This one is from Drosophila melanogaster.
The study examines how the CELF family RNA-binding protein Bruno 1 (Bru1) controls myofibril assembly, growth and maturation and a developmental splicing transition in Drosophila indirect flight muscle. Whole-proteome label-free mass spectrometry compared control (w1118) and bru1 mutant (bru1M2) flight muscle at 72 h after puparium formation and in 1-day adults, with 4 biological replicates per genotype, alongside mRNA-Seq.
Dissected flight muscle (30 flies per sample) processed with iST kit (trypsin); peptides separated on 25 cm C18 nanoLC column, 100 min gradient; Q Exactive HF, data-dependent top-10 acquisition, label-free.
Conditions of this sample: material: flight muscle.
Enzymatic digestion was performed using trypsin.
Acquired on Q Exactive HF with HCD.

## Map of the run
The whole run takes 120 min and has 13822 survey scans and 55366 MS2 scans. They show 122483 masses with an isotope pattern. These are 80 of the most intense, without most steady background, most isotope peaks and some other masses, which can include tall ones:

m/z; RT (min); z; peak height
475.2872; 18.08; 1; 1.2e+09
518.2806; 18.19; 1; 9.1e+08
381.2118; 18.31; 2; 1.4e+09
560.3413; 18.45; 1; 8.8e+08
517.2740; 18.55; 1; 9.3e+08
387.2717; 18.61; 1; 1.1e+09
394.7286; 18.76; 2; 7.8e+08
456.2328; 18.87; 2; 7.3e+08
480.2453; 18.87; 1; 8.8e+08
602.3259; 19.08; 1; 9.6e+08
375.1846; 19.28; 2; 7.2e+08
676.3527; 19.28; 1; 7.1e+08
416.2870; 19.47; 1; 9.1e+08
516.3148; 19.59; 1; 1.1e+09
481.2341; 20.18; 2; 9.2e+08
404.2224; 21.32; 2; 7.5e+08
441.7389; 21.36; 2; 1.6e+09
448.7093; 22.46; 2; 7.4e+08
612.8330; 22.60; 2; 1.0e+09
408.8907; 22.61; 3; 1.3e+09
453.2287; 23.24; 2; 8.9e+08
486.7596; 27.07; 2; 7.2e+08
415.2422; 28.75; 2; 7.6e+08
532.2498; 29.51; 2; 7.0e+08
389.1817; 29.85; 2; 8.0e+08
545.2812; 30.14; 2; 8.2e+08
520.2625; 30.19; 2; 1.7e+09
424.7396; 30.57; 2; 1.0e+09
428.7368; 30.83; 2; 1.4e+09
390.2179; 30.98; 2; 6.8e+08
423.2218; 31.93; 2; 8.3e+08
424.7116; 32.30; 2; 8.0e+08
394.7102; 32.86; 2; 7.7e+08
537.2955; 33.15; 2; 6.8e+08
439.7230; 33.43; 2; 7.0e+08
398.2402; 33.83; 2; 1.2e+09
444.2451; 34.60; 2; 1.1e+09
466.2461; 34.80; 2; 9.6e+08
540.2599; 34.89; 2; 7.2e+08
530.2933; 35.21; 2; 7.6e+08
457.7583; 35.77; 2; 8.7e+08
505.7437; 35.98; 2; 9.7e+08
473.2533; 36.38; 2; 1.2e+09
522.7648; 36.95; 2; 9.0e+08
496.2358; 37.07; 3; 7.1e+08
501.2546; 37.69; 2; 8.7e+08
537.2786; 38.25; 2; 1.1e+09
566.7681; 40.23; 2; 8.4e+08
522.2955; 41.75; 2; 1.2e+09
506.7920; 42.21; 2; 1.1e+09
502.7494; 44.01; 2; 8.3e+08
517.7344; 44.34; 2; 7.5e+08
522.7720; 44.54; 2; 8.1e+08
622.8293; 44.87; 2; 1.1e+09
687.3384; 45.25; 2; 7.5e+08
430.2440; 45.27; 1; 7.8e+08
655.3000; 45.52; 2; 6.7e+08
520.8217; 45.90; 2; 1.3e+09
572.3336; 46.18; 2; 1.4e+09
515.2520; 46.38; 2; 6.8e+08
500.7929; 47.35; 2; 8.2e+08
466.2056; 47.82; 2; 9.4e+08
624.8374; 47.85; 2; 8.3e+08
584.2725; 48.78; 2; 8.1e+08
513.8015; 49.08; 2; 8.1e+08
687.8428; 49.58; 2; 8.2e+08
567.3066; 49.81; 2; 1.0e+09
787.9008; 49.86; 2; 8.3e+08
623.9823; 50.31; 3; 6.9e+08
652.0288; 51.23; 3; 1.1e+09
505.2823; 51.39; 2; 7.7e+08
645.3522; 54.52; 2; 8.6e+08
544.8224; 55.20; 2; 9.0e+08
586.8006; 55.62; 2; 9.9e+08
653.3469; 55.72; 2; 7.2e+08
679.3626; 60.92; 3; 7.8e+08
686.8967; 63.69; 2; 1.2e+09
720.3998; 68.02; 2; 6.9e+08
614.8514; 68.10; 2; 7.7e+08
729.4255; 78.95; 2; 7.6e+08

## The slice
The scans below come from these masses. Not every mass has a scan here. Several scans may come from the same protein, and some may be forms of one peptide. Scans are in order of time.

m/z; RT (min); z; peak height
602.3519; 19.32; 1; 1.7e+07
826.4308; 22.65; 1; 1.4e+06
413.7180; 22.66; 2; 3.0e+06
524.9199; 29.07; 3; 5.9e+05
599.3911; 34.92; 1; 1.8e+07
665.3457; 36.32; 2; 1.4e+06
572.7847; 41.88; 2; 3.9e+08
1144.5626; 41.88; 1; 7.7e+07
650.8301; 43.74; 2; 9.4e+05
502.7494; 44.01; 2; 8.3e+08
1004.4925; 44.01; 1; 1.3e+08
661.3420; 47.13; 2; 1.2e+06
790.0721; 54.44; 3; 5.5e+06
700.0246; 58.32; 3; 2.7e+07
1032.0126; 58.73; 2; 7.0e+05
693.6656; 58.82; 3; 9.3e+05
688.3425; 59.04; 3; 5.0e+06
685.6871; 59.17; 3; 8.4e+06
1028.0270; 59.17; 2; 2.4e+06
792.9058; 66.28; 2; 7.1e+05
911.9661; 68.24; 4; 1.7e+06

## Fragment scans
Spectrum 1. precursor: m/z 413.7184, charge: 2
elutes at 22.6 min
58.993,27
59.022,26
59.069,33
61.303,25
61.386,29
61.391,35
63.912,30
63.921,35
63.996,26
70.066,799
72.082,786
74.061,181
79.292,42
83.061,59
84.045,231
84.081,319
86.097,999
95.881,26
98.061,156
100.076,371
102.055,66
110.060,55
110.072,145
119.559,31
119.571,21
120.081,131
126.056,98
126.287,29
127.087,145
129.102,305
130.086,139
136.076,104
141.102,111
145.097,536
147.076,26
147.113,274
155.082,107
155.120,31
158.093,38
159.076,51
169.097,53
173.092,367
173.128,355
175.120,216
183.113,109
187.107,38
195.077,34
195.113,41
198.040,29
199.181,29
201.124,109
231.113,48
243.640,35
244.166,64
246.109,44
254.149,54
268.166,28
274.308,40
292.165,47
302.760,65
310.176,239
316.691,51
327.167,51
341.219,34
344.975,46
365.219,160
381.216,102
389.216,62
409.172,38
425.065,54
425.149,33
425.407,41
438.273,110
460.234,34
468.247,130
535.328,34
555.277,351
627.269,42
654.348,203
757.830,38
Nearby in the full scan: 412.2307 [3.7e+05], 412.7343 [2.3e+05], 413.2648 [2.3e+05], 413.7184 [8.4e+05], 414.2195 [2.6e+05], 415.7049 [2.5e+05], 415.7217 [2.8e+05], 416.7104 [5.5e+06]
Leading candidate: ATVSSAYK
Certainty: 0.99
Annotated peaks: 72.082 -> V immonium, 74.061 -> T immonium, 84.081 -> K-NH3 immonium, 129.102 -> y1-H2O+, 130.086 -> y1-NH3+, 136.076 -> Y immonium, 145.097 -> a2+, 147.113 -> y1+, 155.082 -> b2-H2O+, 173.092 -> b2+, 244.166 -> a3+, 246.109 -> internal SSA, 254.149 -> b3-H2O+, 292.165 -> y2-H2O+, 310.176 -> y2+, 381.216 -> y3+, 409.172 -> internal SSAY, 468.247 -> y4+, 555.277 -> y5+, 654.348 -> y6+

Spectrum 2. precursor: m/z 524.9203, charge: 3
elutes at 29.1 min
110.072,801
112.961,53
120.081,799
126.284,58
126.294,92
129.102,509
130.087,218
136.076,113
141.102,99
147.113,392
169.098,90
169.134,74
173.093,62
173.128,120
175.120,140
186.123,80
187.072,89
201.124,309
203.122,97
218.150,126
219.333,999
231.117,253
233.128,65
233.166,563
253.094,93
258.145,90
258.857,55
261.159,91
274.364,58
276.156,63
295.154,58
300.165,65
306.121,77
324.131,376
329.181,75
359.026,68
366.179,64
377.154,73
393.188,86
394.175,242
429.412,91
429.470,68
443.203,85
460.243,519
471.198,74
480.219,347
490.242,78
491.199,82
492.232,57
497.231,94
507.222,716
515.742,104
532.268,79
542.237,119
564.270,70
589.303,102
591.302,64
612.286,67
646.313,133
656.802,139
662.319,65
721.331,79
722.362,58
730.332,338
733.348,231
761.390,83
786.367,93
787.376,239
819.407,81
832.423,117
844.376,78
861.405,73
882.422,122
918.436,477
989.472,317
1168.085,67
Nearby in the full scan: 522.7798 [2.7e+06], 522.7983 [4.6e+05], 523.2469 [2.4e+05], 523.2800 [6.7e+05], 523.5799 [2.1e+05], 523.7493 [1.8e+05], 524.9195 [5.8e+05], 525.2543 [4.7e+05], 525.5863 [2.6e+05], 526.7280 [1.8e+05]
Leading candidate: IFADHAGQSGGGEQAK
Certainty: 0.99
Annotated peaks: 110.072 -> H immonium, 120.081 -> F immonium, 129.102 -> y1-H2O+, 130.087 -> y1-NH3+, 147.113 -> y1+, 187.072 -> internal AD, 201.124 -> y2-NH3+, 218.150 -> y2+, 233.166 -> a2+, 253.094 -> internal DH, 261.159 -> b2+, 295.154 -> y6++, 324.131 -> internal ADH, 329.181 -> y3-NH3+, 471.198 -> internal FADH, 532.268 -> y5+, 589.303 -> y6+, 646.313 -> y7+, 656.802 -> y14++, 721.331 -> y15-H2O++, 730.332 -> y15++, 733.348 -> y8+, 844.376 -> y9-NH3+, 861.405 -> y9+, 918.436 -> y10+, 989.472 -> y11+

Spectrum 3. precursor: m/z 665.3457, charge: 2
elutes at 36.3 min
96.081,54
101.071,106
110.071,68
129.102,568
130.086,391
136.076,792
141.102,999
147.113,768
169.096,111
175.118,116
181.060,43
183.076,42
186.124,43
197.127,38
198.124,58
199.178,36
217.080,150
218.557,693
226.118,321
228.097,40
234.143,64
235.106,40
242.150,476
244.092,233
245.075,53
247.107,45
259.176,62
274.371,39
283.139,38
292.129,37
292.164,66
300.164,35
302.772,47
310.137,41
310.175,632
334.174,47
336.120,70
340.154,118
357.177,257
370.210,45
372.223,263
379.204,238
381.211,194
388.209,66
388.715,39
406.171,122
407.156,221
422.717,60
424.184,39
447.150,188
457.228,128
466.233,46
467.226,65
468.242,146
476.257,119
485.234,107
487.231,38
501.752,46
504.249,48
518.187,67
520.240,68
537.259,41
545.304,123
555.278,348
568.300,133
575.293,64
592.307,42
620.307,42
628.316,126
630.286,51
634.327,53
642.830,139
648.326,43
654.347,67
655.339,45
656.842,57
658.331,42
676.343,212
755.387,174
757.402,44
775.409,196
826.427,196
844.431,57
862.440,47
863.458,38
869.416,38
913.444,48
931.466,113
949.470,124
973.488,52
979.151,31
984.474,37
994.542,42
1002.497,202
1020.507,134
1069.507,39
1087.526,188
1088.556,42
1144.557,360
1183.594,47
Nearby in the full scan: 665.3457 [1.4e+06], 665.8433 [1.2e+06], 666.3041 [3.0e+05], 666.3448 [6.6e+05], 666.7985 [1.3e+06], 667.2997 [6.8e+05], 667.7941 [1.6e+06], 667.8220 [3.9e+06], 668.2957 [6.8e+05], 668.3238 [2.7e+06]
Against scan 1, the neutral mass is about 503.25 Da heavier. Shared peaks include that scan's y1+, y2+, y3+, y4+, y5+ and y6+. Shifted by that mass: that scan's b2+ to 676.343 (b7+ here).
Leading candidate: K[+57.0215]GGGFATVSSAYK
Certainty: 0.85
Next best: [+57.0215]-KGGGFATVSSAYK [0.05]
Same sequence; the site is what is uncertain.
Annotated peaks for the first candidate: 129.102 -> y1-H2O+, 130.086 -> y1-NH3+, 136.076 -> Y immonium, 147.113 -> y1+, 226.118 -> b2-NH3+, 235.106 -> internal AY, 283.139 -> b3-NH3+, 292.164 -> y2-H2O+, 300.164 -> b3+, 310.175 -> y2+, 379.204 -> b8-H2O++, 381.211 -> y3+, 388.209 -> b8++, 422.717 -> b9-H2O++, 466.233 -> b10-H2O++, 468.242 -> y4+, 476.257 -> a5+, 487.231 -> b5-NH3+, 501.752 -> b11-H2O++, 504.249 -> b5+, 537.259 -> y5-H2O+, 555.278 -> y5+, 575.293 -> b6+, 654.347 -> y6+, 656.842 -> prec-NH3++, 658.331 -> b7-H2O+, 676.343 -> b7+, 755.387 -> y7+, 757.402 -> b8-H2O+, 775.409 -> b8+, 826.427 -> y8+, 844.431 -> b9-H2O+, 862.440 -> b9+, 931.466 -> b10-H2O+, 949.470 -> b10+, 973.488 -> y9+, 1002.497 -> b11-H2O+, 1020.507 -> b11+, 1087.526 -> y11+, 1144.557 -> y12+, 1183.594 -> b12+

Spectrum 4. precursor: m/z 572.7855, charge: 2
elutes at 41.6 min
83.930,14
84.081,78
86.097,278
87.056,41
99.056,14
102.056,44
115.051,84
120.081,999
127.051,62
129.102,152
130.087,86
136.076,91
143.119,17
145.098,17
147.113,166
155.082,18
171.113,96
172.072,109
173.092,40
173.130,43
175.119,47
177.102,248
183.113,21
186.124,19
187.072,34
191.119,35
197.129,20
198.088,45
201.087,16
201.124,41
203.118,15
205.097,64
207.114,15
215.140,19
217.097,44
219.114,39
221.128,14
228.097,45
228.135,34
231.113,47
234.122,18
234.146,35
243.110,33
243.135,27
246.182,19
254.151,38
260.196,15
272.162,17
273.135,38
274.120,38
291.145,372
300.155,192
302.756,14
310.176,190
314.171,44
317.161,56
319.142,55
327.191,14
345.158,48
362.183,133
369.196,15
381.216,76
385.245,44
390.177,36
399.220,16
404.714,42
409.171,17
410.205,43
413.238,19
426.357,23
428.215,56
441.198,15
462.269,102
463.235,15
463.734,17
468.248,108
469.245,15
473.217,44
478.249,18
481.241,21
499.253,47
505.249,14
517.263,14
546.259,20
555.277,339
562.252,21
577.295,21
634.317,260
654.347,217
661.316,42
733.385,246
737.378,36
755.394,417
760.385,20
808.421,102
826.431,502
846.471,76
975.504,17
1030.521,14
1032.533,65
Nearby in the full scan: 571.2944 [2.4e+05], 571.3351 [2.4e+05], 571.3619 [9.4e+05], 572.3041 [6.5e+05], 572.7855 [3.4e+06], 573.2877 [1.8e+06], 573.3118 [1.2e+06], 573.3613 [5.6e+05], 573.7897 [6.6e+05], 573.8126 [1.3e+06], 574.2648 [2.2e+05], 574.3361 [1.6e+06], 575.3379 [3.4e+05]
Against scan 3, the neutral mass is about 185.12 Da lighter. The peaks in common include scan 3's y1+, y2+, y3+, y4+, y5+, y6+, y7+ and y8+. Shifted by that mass: scan 3's b6+ to 390.177 (b5+ here).
Leading candidate: GGGFATVSSAYK
Certainty: 0.99
Annotated peaks: 84.081 -> K-NH3 immonium, 87.056 -> a2+, 115.051 -> b2+, 120.081 -> F immonium, 129.102 -> y1-H2O+, 130.087 -> y1-NH3+, 136.076 -> Y immonium, 145.098 -> internal AT-CO, 147.113 -> y1+, 155.082 -> internal AT-H2O, 172.072 -> b3+, 173.092 -> internal AT, 173.130 -> internal TV-CO, 177.102 -> internal GF-CO, 183.113 -> internal TV-H2O, 191.119 -> internal FA-CO, 201.124 -> internal TV, 205.097 -> internal GF, 219.114 -> internal FA, 254.151 -> internal ATV-H2O, 272.162 -> internal ATV, 291.145 -> a4+, 310.176 -> y2+, 319.142 -> b4+, 362.183 -> a5+, 369.196 -> y7-H2O++, 381.216 -> y3+, 390.177 -> b5+, 404.714 -> y8-H2O++, 409.171 -> internal SSAY, 468.248 -> y4+, 473.217 -> b6-H2O+, 478.249 -> y9-H2O++, 555.277 -> y5+, 654.347 -> y6+, 737.378 -> y7-H2O+, 755.394 -> y7+, 808.421 -> y8-H2O+, 826.431 -> y8+, 1030.521 -> y10+

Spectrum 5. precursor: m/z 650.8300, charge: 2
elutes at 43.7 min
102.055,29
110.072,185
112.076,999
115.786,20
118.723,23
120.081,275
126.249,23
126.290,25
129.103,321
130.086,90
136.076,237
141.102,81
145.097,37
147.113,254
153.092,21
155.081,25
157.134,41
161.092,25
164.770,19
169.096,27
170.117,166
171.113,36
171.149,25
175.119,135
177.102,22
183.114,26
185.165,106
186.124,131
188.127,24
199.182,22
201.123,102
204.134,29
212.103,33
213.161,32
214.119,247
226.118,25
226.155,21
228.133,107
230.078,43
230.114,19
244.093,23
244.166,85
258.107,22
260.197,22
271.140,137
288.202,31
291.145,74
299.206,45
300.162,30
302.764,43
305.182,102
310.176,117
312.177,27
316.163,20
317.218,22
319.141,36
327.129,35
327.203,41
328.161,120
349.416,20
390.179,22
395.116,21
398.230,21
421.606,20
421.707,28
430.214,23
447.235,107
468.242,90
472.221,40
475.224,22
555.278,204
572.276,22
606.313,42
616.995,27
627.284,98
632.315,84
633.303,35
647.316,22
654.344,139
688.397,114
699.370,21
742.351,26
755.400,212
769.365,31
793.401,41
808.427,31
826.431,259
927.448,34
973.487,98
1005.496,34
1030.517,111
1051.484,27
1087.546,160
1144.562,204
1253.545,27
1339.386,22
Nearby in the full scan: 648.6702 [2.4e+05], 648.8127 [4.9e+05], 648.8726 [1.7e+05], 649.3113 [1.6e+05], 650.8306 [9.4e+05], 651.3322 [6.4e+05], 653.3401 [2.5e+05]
Relative to scan 3, this peptide measures about 29.03 Da lighter. Recurring here: that scan's y4+, y5+, y6+, y7+, y8+, y9+, y11+ and y12+. Moved by the same mass: that scan's b3+ to 271.140, b5+ to 475.224, b7+ to 647.316.
Leading candidate: K[+27.9949]GGGFATVSSAYK
Certainty: 0.90
Annotated peaks: 120.081 -> F immonium, 129.103 -> a1+, 130.086 -> y1-NH3+, 136.076 -> Y immonium, 147.113 -> y1+, 183.114 -> internal TV-H2O, 186.124 -> a2+, 201.123 -> internal TV, 214.119 -> b2+, 271.140 -> b3+, 310.176 -> y2+, 319.141 -> internal GGGF, 328.161 -> b4+, 447.235 -> a5+, 468.242 -> y4+, 475.224 -> b5+, 555.278 -> y5+, 647.316 -> b7+, 654.344 -> y6+, 755.400 -> y7+, 808.427 -> y8-H2O+, 826.431 -> y8+, 973.487 -> y9+, 1030.517 -> y10+, 1087.546 -> y11+, 1144.562 -> y12+

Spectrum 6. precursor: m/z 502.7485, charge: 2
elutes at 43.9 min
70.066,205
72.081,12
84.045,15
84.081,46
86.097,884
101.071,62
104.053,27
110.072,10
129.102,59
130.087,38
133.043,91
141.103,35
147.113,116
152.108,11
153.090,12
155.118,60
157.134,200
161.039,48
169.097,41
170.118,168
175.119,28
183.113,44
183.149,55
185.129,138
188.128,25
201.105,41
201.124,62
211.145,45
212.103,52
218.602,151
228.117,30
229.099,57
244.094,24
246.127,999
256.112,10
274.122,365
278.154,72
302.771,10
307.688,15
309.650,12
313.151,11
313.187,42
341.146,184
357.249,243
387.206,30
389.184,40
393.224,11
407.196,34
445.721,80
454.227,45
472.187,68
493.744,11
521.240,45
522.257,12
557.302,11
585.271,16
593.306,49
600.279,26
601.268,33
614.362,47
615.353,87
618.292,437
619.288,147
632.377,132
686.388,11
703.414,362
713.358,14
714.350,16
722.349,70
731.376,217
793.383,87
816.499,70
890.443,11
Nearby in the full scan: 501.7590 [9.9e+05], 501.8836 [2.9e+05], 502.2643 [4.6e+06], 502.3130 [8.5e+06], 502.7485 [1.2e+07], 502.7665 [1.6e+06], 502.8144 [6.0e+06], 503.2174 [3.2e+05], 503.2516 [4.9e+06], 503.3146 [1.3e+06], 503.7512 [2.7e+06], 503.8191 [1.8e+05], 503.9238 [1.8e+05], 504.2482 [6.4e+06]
Leading candidate: C[+57.0215]IIPNEMK
Certainty: 0.99
Annotated peaks: 70.066 -> P immonium, 84.045 -> E-H2O immonium, 84.081 -> K-NH3 immonium, 86.097 -> L/I immonium, 104.053 -> M immonium, 129.102 -> y1-H2O+, 130.087 -> y1-NH3+, 133.043 -> a1+, 147.113 -> y1+, 183.149 -> internal IP-CO, 211.145 -> internal IP, 212.103 -> internal PN, 244.094 -> internal NE, 246.127 -> a2+, 256.112 -> b2-H2O+, 274.122 -> b2+, 278.154 -> y2+, 309.650 -> y5++, 341.146 -> internal PNE, 387.206 -> b3+, 389.184 -> y3-H2O+, 407.196 -> y3+, 454.227 -> internal IPNE, 472.187 -> internal PNEM, 493.744 -> prec-H2O++, 521.240 -> y4+, 600.279 -> y5-H2O+, 601.268 -> y5-NH3+, 618.292 -> y5+, 714.350 -> y6-NH3+, 731.376 -> y6+

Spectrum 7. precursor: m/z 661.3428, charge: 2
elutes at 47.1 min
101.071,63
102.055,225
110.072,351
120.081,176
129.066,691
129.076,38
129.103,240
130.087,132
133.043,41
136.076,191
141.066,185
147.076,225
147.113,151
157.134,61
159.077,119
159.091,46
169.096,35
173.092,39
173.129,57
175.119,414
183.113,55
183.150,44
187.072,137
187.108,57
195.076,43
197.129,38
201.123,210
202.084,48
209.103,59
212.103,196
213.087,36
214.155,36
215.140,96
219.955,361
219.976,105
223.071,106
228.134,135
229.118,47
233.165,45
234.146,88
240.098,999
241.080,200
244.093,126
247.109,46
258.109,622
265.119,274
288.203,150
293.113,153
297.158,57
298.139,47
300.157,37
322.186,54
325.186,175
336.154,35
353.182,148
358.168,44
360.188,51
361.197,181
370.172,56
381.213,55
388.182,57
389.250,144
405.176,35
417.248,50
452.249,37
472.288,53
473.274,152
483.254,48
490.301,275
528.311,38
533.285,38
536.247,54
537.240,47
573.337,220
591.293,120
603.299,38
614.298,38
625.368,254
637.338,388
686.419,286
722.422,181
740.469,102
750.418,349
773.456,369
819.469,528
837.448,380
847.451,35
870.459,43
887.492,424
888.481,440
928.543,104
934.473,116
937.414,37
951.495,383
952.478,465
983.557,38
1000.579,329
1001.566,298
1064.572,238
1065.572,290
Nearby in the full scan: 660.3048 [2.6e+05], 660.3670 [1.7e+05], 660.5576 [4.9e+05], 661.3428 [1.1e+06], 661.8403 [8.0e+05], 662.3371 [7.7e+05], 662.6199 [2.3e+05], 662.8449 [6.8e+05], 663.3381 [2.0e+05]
Leading candidate: EQLNSLM[+15.9949]TTLR
Certainty: 0.99
Annotated peaks: 101.071 -> Q immonium, 102.055 -> a1+, 175.119 -> y1+, 240.098 -> b2-H2O+, 241.080 -> b2-NH3+, 258.109 -> b2+, 288.203 -> y2+, 353.182 -> b3-H2O+, 389.250 -> y3+, 472.288 -> y4-H2O+, 473.274 -> y4-NH3+, 490.301 -> y4+, 573.337 -> y5-CH4SO+, 637.338 -> y5+, 686.419 -> y6-CH4SO+, 750.418 -> y6+, 773.456 -> y7-CH4SO+, 837.448 -> y7+, 887.492 -> y8-CH4SO+, 934.473 -> y8-NH3+, 951.495 -> y8+, 1000.579 -> y9-CH4SO+, 1064.572 -> y9+, 1065.572 -> y9+ M+1

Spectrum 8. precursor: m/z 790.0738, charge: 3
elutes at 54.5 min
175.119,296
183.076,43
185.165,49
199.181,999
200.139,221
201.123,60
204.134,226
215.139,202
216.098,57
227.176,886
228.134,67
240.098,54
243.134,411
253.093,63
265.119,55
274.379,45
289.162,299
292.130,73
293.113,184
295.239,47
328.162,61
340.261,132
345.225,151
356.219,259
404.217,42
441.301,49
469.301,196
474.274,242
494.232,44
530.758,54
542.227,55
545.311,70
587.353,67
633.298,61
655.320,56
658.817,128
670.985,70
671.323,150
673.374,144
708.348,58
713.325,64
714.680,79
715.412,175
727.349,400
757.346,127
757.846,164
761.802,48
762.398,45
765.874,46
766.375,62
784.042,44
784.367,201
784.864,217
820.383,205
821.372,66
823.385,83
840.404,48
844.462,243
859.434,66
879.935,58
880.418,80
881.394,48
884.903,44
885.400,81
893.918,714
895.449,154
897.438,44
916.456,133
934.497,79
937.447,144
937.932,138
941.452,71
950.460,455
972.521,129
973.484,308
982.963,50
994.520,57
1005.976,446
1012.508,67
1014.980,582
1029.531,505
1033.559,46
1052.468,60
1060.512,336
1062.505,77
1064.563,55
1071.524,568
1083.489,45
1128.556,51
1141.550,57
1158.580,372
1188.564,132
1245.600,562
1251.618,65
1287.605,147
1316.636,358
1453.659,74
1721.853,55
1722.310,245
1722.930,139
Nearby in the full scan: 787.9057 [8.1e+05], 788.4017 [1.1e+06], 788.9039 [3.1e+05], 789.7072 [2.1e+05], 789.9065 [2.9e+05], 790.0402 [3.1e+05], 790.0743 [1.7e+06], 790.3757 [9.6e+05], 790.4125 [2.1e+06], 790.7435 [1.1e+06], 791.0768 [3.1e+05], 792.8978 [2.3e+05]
Leading candidate: LLIEIFADHAGQSGGGEQAK[+57.0215]GGR
Certainty: 0.75
Annotated peaks: 175.119 -> y1+, 199.181 -> a2+, 215.139 -> internal IE-CO, 216.098 -> internal QS, 227.176 -> b2+, 243.134 -> internal IE, 253.093 -> internal DH, 289.162 -> y3+, 340.261 -> b3+, 356.219 -> internal LIE, 469.301 -> b4+, 474.274 -> y4+, 530.758 -> y11++, 545.311 -> y5+, 658.817 -> y14++, 673.374 -> y6+, 714.680 -> y21+++, 727.349 -> y15++, 784.864 -> y16++, 820.383 -> y17++, 859.434 -> y8+, 884.903 -> y18-H2O++, 885.400 -> y18-NH3++, 893.918 -> y18++, 916.456 -> y9+, 941.452 -> y19-H2O++, 950.460 -> y19++, 973.484 -> y10+, 1005.976 -> y20-H2O++, 1014.980 -> y20++, 1060.512 -> y11+, 1062.505 -> y21-H2O++, 1071.524 -> y21++, 1188.564 -> y12+, 1245.600 -> y13+, 1316.636 -> y14+

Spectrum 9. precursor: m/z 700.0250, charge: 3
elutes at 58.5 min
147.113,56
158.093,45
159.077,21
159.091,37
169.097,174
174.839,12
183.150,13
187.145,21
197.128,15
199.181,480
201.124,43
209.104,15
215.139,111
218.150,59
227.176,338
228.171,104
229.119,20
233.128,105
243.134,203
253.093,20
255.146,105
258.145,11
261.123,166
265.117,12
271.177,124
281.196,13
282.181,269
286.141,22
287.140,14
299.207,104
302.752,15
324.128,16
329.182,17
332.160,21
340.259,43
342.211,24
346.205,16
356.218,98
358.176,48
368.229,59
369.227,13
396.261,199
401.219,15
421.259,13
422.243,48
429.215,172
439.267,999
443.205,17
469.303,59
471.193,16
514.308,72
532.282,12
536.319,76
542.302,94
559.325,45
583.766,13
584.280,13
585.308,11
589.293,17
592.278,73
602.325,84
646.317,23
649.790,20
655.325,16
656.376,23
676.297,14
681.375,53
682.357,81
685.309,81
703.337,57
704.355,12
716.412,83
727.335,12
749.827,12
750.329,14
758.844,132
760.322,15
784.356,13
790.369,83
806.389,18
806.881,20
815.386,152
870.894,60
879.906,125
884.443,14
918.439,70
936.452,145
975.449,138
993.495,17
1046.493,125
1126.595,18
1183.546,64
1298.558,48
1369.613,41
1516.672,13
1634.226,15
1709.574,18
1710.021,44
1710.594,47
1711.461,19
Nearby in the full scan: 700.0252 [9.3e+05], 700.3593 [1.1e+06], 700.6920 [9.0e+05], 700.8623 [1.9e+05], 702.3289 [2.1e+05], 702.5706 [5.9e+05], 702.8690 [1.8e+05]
Leading candidate: LLIEIFADHAGQSGGGE[+57.0215]QAK
Certainty: 0.75
Annotated peaks: 147.113 -> y1+, 199.181 -> a2+, 201.124 -> y2-NH3+, 218.150 -> y2+, 227.176 -> b2+, 324.128 -> internal ADH, 329.182 -> y3-NH3+, 340.259 -> b3+, 346.205 -> y3+, 356.218 -> internal LIE, 469.303 -> b4+, 583.766 -> y12-NH3++, 589.293 -> y5+, 592.278 -> y12++, 646.317 -> y6+, 649.790 -> y13++, 676.297 -> y14-H2O++, 685.309 -> y14++, 703.337 -> y7+, 750.329 -> y15-NH3++, 758.844 -> y15++, 790.369 -> y8+, 815.386 -> y16++, 870.894 -> y17-H2O++, 879.906 -> y17++, 936.452 -> y18++, 975.449 -> y10+, 1046.493 -> y11+, 1183.546 -> y12+, 1369.613 -> y14+, 1516.672 -> y15+

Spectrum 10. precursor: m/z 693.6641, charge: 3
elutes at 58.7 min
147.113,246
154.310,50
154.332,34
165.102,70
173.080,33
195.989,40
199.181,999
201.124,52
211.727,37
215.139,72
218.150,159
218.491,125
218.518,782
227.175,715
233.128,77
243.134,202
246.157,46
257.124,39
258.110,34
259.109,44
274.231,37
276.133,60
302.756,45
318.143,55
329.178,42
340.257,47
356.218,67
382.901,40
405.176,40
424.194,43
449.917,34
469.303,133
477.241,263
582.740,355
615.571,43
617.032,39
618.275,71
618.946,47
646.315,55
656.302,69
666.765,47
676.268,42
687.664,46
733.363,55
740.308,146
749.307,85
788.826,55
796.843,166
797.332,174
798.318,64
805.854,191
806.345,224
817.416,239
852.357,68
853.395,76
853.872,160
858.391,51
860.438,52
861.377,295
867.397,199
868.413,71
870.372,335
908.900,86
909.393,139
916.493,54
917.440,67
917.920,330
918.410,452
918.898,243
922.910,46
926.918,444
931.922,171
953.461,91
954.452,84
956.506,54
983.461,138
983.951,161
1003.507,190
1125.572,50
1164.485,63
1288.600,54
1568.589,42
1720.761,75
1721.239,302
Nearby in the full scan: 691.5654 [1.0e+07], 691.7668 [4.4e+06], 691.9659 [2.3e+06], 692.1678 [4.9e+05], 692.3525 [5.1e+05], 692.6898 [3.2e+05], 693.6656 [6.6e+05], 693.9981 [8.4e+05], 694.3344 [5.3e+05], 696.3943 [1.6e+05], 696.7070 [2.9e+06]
Relative to scan 2, this peptide measures about 506.23 Da heavier. Shared peaks include scan 2's y1+, y2+ and y7+. Shifted by that mass, divided by the ion's charge: scan 2's y15++ to 983.461 (y19++ here).
Leading candidate: LLIEIFADHAGQSGGGEQAK and a calcium ion in place of two protons (+37.947 Da), position not fixed by the fragments
Certainty: 0.90
Annotated peaks: 147.113 -> y1+, 199.181 -> a2+, 201.124 -> y2-NH3+, 215.139 -> internal IE-CO, 218.150 -> y2+, 227.175 -> b2+, 243.134 -> internal IE, 257.124 -> internal AGQ, 258.110 -> internal EQ, 329.178 -> y3-NH3+, 340.257 -> b3+, 356.218 -> internal LIE, 469.303 -> b4+, 618.275 -> y18+++, 646.315 -> y7+, 666.765 -> y14-H2O++, 687.664 -> prec-H2O+++, 740.308 -> y15-H2O++, 749.307 -> y15++, 796.843 -> y16-H2O++, 797.332 -> y16-NH3++, 805.854 -> y16++, 858.391 -> b17-H2O++, 861.377 -> y17-H2O++, 867.397 -> b17++, 870.372 -> y17++, 917.920 -> y18-H2O++, 918.410 -> y10+, 922.910 -> b18-NH3++, 926.918 -> y18++, 953.461 -> b8+, 983.461 -> y19++

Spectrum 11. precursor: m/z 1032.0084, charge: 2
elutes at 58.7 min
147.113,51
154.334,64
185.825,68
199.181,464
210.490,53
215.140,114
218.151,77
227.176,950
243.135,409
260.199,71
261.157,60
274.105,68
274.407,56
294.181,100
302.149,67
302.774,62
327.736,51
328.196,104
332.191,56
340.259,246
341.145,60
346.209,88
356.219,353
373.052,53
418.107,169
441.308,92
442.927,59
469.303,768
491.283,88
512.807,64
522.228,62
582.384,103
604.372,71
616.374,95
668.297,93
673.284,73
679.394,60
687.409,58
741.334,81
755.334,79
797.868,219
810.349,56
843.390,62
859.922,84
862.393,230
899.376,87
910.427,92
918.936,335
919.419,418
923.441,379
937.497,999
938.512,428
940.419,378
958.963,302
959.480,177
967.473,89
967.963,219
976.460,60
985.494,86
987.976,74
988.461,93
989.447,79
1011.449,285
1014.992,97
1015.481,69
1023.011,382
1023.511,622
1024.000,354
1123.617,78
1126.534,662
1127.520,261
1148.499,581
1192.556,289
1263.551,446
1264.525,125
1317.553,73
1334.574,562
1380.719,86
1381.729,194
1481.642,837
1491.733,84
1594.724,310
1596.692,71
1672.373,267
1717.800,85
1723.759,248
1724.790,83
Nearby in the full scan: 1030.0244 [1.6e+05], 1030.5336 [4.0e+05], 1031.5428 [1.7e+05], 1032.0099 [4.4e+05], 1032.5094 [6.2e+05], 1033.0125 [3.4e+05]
Compared with scan 10, the neutral mass is about 15.97 Da lighter. The peaks in common include that scan's b2+, b3+, b4+, y1+ and y2+. Moved by the same mass, divided by the ion's charge: scan 10's y15++ to 741.334, y16++ to 797.868, y17++ to 862.393, y18++ to 918.936.
Leading candidate: LLIEIFADHAGQSGGGEQAK with a sodium ion in place of a proton (+21.982 Da); the site is not settled
Certainty: 0.90
Annotated peaks: 147.113 -> y1+, 199.181 -> a2+, 215.140 -> internal IE-CO, 218.151 -> y2+, 227.176 -> b2+, 243.135 -> internal IE, 328.196 -> y3-H2O+, 340.259 -> b3+, 346.209 -> y3+, 356.219 -> internal LIE, 441.308 -> a4+, 469.303 -> b4+, 582.384 -> b5+, 668.297 -> y7+, 741.334 -> y15++, 755.334 -> y8+, 797.868 -> y16++, 862.393 -> y17++, 910.427 -> y18-NH3++, 918.936 -> y18++, 923.441 -> b18++, 940.419 -> y10+, 958.963 -> b19++, 1011.449 -> y11+, 1023.011 -> prec-H2O++, 1023.511 -> prec-NH3++, 1123.617 -> b10+, 1148.499 -> y12+, 1263.551 -> y13+, 1317.553 -> y14-NH3+, 1334.574 -> y14+, 1481.642 -> y15+, 1594.724 -> y16+, 1717.800 -> b17+, 1723.759 -> y17+

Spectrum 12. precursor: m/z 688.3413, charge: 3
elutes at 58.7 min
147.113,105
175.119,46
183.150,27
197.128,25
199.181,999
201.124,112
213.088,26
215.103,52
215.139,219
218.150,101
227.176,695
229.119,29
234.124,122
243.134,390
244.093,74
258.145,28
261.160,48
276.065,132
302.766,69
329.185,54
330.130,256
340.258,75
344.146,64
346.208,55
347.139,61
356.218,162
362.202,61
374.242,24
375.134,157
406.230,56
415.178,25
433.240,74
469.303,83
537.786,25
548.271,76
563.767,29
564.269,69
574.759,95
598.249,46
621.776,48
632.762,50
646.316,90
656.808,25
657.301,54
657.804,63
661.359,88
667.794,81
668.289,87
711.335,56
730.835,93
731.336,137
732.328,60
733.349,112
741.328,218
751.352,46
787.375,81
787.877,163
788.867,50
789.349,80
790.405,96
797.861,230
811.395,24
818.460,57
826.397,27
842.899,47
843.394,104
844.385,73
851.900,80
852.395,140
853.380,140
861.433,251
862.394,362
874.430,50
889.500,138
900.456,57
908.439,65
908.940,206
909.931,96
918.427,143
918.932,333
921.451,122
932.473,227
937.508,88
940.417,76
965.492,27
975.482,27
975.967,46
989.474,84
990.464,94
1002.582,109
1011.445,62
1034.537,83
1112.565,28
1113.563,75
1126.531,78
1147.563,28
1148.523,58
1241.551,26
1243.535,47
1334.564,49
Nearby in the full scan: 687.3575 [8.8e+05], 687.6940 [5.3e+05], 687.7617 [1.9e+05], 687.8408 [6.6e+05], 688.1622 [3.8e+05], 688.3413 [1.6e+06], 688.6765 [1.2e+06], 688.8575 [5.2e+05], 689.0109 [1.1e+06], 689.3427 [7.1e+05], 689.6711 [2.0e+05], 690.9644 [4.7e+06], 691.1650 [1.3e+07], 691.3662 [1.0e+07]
The same neutral mass as scan 11, in a different charge state and at about the same time. A modification may sit on another residue here, which would move the fragments between the two sites. Recurring here: scan 11's y1+, y2+, y3+, y14+, y15++, y16++, y17++ and y18++.
Leading candidate: LLIEIFADHAGQSGGGEQAK with a sodium ion in place of a proton (+21.982 Da) (unlocalised)
Certainty: 0.90
Annotated peaks: 147.113 -> y1+, 199.181 -> a2+, 201.124 -> y2-NH3+, 215.139 -> internal IE-CO, 218.150 -> y2+, 227.176 -> b2+, 243.134 -> internal IE, 244.093 -> internal GGE, 261.160 -> internal IF, 329.185 -> y3-NH3+, 340.258 -> b3+, 346.208 -> y3+, 356.218 -> internal LIE, 469.303 -> b4+, 537.786 -> b9++, 563.767 -> y12++, 646.316 -> y7+, 667.794 -> y14++, 732.328 -> y15-H2O++, 733.349 -> y8+, 741.328 -> y15++, 788.867 -> y16-H2O++, 789.349 -> y16-NH3++, 797.861 -> y16++, 843.394 -> y9-H2O+, 844.385 -> y9-NH3+, 853.380 -> y17-H2O++, 862.394 -> y17++, 909.931 -> y18-H2O++, 918.427 -> y10+, 918.932 -> y18++, 937.508 -> b8+, 975.482 -> y19++, 989.474 -> y11+, 1126.531 -> y12+, 1334.564 -> y14+

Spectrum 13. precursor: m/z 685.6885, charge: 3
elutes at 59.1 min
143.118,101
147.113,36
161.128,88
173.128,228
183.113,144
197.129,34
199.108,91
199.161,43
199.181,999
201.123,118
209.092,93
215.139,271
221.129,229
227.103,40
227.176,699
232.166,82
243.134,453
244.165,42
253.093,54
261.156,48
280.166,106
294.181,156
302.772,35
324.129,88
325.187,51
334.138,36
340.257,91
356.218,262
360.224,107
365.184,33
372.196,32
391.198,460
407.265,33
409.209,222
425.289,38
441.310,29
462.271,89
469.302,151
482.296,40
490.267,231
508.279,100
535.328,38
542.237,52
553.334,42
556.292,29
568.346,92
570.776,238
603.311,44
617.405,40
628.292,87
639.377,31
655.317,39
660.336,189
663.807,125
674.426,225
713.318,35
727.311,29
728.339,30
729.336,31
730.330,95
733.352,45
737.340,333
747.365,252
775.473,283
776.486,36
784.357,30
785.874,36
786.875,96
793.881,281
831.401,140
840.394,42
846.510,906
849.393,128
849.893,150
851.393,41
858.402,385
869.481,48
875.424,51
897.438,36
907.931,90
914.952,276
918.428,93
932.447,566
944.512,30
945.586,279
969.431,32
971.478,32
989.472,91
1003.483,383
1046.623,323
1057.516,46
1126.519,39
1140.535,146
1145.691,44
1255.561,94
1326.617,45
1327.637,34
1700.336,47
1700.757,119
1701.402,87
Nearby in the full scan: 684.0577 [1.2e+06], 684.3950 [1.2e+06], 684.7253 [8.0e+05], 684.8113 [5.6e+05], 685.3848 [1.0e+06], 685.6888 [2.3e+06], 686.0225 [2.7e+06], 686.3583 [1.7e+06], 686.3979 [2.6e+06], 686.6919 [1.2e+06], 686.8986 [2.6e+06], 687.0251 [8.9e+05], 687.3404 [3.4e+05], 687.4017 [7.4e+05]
Leading candidate: no peptide assigned

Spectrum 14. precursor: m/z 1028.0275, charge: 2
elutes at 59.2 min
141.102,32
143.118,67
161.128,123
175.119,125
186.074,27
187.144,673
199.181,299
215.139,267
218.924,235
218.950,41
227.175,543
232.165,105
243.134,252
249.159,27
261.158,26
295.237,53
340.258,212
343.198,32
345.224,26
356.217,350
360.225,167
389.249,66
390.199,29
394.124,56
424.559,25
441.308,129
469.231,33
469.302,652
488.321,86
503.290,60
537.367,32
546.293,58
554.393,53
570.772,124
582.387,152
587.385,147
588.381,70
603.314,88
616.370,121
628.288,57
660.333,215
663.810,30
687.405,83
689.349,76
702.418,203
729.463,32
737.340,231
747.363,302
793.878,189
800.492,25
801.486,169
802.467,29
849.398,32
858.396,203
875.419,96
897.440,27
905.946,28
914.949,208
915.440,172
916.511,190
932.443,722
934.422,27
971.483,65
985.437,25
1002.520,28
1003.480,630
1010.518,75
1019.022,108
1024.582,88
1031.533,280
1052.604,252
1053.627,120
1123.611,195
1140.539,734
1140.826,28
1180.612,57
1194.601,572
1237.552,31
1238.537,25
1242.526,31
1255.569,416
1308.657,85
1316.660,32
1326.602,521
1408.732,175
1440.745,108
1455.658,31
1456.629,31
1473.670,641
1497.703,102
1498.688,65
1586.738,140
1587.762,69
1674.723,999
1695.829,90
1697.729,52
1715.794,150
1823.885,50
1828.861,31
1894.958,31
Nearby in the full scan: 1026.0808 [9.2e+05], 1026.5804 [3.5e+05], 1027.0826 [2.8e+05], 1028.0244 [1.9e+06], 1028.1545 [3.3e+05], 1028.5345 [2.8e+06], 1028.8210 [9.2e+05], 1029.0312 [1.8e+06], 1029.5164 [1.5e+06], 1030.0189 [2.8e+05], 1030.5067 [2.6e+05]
Leading candidate: unassigned

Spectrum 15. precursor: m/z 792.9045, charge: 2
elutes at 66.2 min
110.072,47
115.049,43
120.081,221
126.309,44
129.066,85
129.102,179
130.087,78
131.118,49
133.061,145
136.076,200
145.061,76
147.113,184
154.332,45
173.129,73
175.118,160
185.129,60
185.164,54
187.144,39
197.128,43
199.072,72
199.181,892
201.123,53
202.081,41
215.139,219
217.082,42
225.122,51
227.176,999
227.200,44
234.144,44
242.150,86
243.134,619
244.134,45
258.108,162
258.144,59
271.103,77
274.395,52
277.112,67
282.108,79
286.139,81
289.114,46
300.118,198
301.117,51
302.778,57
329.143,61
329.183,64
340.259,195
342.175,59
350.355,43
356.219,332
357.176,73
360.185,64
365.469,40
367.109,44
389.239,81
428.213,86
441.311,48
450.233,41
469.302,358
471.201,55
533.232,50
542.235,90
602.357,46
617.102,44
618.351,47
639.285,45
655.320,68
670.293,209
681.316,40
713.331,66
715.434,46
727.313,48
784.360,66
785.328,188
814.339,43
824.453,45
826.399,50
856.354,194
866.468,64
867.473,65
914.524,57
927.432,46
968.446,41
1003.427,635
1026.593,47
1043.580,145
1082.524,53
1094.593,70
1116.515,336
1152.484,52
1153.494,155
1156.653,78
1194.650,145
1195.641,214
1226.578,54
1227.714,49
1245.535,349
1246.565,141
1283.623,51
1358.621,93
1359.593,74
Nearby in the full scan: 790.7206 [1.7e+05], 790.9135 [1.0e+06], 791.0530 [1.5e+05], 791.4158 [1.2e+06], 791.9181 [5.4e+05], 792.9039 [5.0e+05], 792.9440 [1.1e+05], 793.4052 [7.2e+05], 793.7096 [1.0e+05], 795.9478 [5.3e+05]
Against scan 12, the neutral mass is about 478.21 Da lighter. Recurring here: scan 12's b2+, b3+ and b4+. Shifted by that mass: that scan's y14+ to 856.354 (y10+ here).
Leading candidate: LLIEIFADHAGQSGGG
Certainty: 0.99
Annotated peaks: 110.072 -> H immonium, 115.049 -> y2-H2O+, 120.081 -> F immonium, 129.066 -> internal AG, 133.061 -> y2+, 145.061 -> internal SG, 199.181 -> a2+, 202.081 -> internal SGG, 215.139 -> internal IE-CO, 225.122 -> internal IE-H2O, 227.176 -> b2+, 243.134 -> internal IE, 277.112 -> y4+, 340.259 -> b3+, 356.219 -> internal LIE, 441.311 -> a4+, 469.302 -> b4+, 471.201 -> internal FADH, 533.232 -> y7+, 670.293 -> y8+, 785.328 -> y9+, 856.354 -> y10+, 1003.427 -> y11+, 1116.515 -> y12+, 1245.535 -> y13+, 1358.621 -> y14+

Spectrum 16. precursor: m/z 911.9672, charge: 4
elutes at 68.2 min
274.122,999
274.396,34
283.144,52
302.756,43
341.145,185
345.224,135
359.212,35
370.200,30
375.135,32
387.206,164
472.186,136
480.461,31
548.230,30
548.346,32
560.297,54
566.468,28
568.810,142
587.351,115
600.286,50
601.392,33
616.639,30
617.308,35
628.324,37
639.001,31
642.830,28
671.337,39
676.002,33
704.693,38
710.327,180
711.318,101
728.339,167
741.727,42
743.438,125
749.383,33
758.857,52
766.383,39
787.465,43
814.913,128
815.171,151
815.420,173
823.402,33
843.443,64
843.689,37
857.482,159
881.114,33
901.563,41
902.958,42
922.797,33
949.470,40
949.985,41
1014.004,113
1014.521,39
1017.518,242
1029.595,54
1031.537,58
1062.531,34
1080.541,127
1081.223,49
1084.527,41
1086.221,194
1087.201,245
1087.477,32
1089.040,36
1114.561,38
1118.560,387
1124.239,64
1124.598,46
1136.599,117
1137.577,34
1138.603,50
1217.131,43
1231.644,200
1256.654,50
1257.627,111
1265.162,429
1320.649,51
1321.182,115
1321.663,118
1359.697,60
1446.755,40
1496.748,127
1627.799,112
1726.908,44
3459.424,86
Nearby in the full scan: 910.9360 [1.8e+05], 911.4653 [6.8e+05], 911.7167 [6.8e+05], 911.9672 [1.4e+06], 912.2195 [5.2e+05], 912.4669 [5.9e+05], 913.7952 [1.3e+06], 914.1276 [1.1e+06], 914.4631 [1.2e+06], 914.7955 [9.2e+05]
Leading candidate: C[+57.0215]IIPNEM[+15.9949]KQPGVVDAHLVMHQLTC[+57.0215]NGVLEGIR
Certainty: 0.85
Next best: C[+57.0215]IIPNEMKQPGVVDAHLVM[+15.9949]HQLTC[+57.0215]NGVLEGIR [0.05]
Same sequence; the site is what is uncertain.
Annotated peaks for the first candidate: 274.122 -> b2+, 341.145 -> internal PNE, 345.224 -> y3+, 359.212 -> a3+, 387.206 -> b3+, 587.351 -> y5+, 743.438 -> y7+, 857.482 -> y8+, 1017.518 -> y9+, 1118.560 -> y10+, 1231.644 -> y11+, 1359.697 -> y12+, 1496.748 -> y13+, 1627.799 -> y14+

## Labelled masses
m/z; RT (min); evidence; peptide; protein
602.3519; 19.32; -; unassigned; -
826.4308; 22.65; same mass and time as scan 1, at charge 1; ATVSSAYK; Mhc
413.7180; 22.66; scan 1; ATVSSAYK; Mhc
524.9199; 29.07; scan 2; IFADHAGQSGGGEQAK; Mhc
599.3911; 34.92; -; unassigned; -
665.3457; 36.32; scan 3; K[+57.0215]GGGFATVSSAYK (site uncertain); Mhc
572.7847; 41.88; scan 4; GGGFATVSSAYK; Mhc
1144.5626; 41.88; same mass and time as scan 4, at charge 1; GGGFATVSSAYK; Mhc
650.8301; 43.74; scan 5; K[+27.9949]GGGFATVSSAYK; Mhc
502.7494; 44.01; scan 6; C[+57.0215]IIPNEMK; Mhc
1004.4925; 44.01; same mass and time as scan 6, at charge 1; C[+57.0215]IIPNEMK; Mhc
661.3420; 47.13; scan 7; EQLNSLM[+15.9949]TTLR; Mhc
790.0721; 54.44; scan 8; LLIEIFADHAGQSGGGEQAK[+57.0215]GGR (uncertain); Mhc, if the peptide is right
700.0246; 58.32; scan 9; LLIEIFADHAGQSGGGE[+57.0215]QAK (uncertain); Mhc, if the peptide is right
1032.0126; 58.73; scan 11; LLIEIFADHAGQSGGGEQAK plus a sodium ion in place of a proton (+21.982 Da), site not determined; Mhc
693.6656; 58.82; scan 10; LLIEIFADHAGQSGGGEQAK with a calcium ion in place of two protons (+37.947 Da) (unlocalised); Mhc
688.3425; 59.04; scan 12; LLIEIFADHAGQSGGGEQAK and a sodium ion in place of a proton (+21.982 Da), position not fixed by the fragments; Mhc
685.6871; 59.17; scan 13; unassigned; -
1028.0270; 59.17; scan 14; unassigned; -
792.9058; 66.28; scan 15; LLIEIFADHAGQSGGG; Mhc
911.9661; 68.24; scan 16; C[+57.0215]IIPNEM[+15.9949]KQPGVVDAHLVMHQLTC[+57.0215]NGVLEGIR (site uncertain); Mhc

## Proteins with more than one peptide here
- Scans 1, 2, 3, 4, 5, 6, 7, 10, 11, 12, 15 and 16: 9 peptides of Myosin heavy chain, muscle (Mhc, P05661). These scans cover residues 616-635, 641-664 and 673-704 of its 1962 residues. Scans 8 and 9 may belong here too.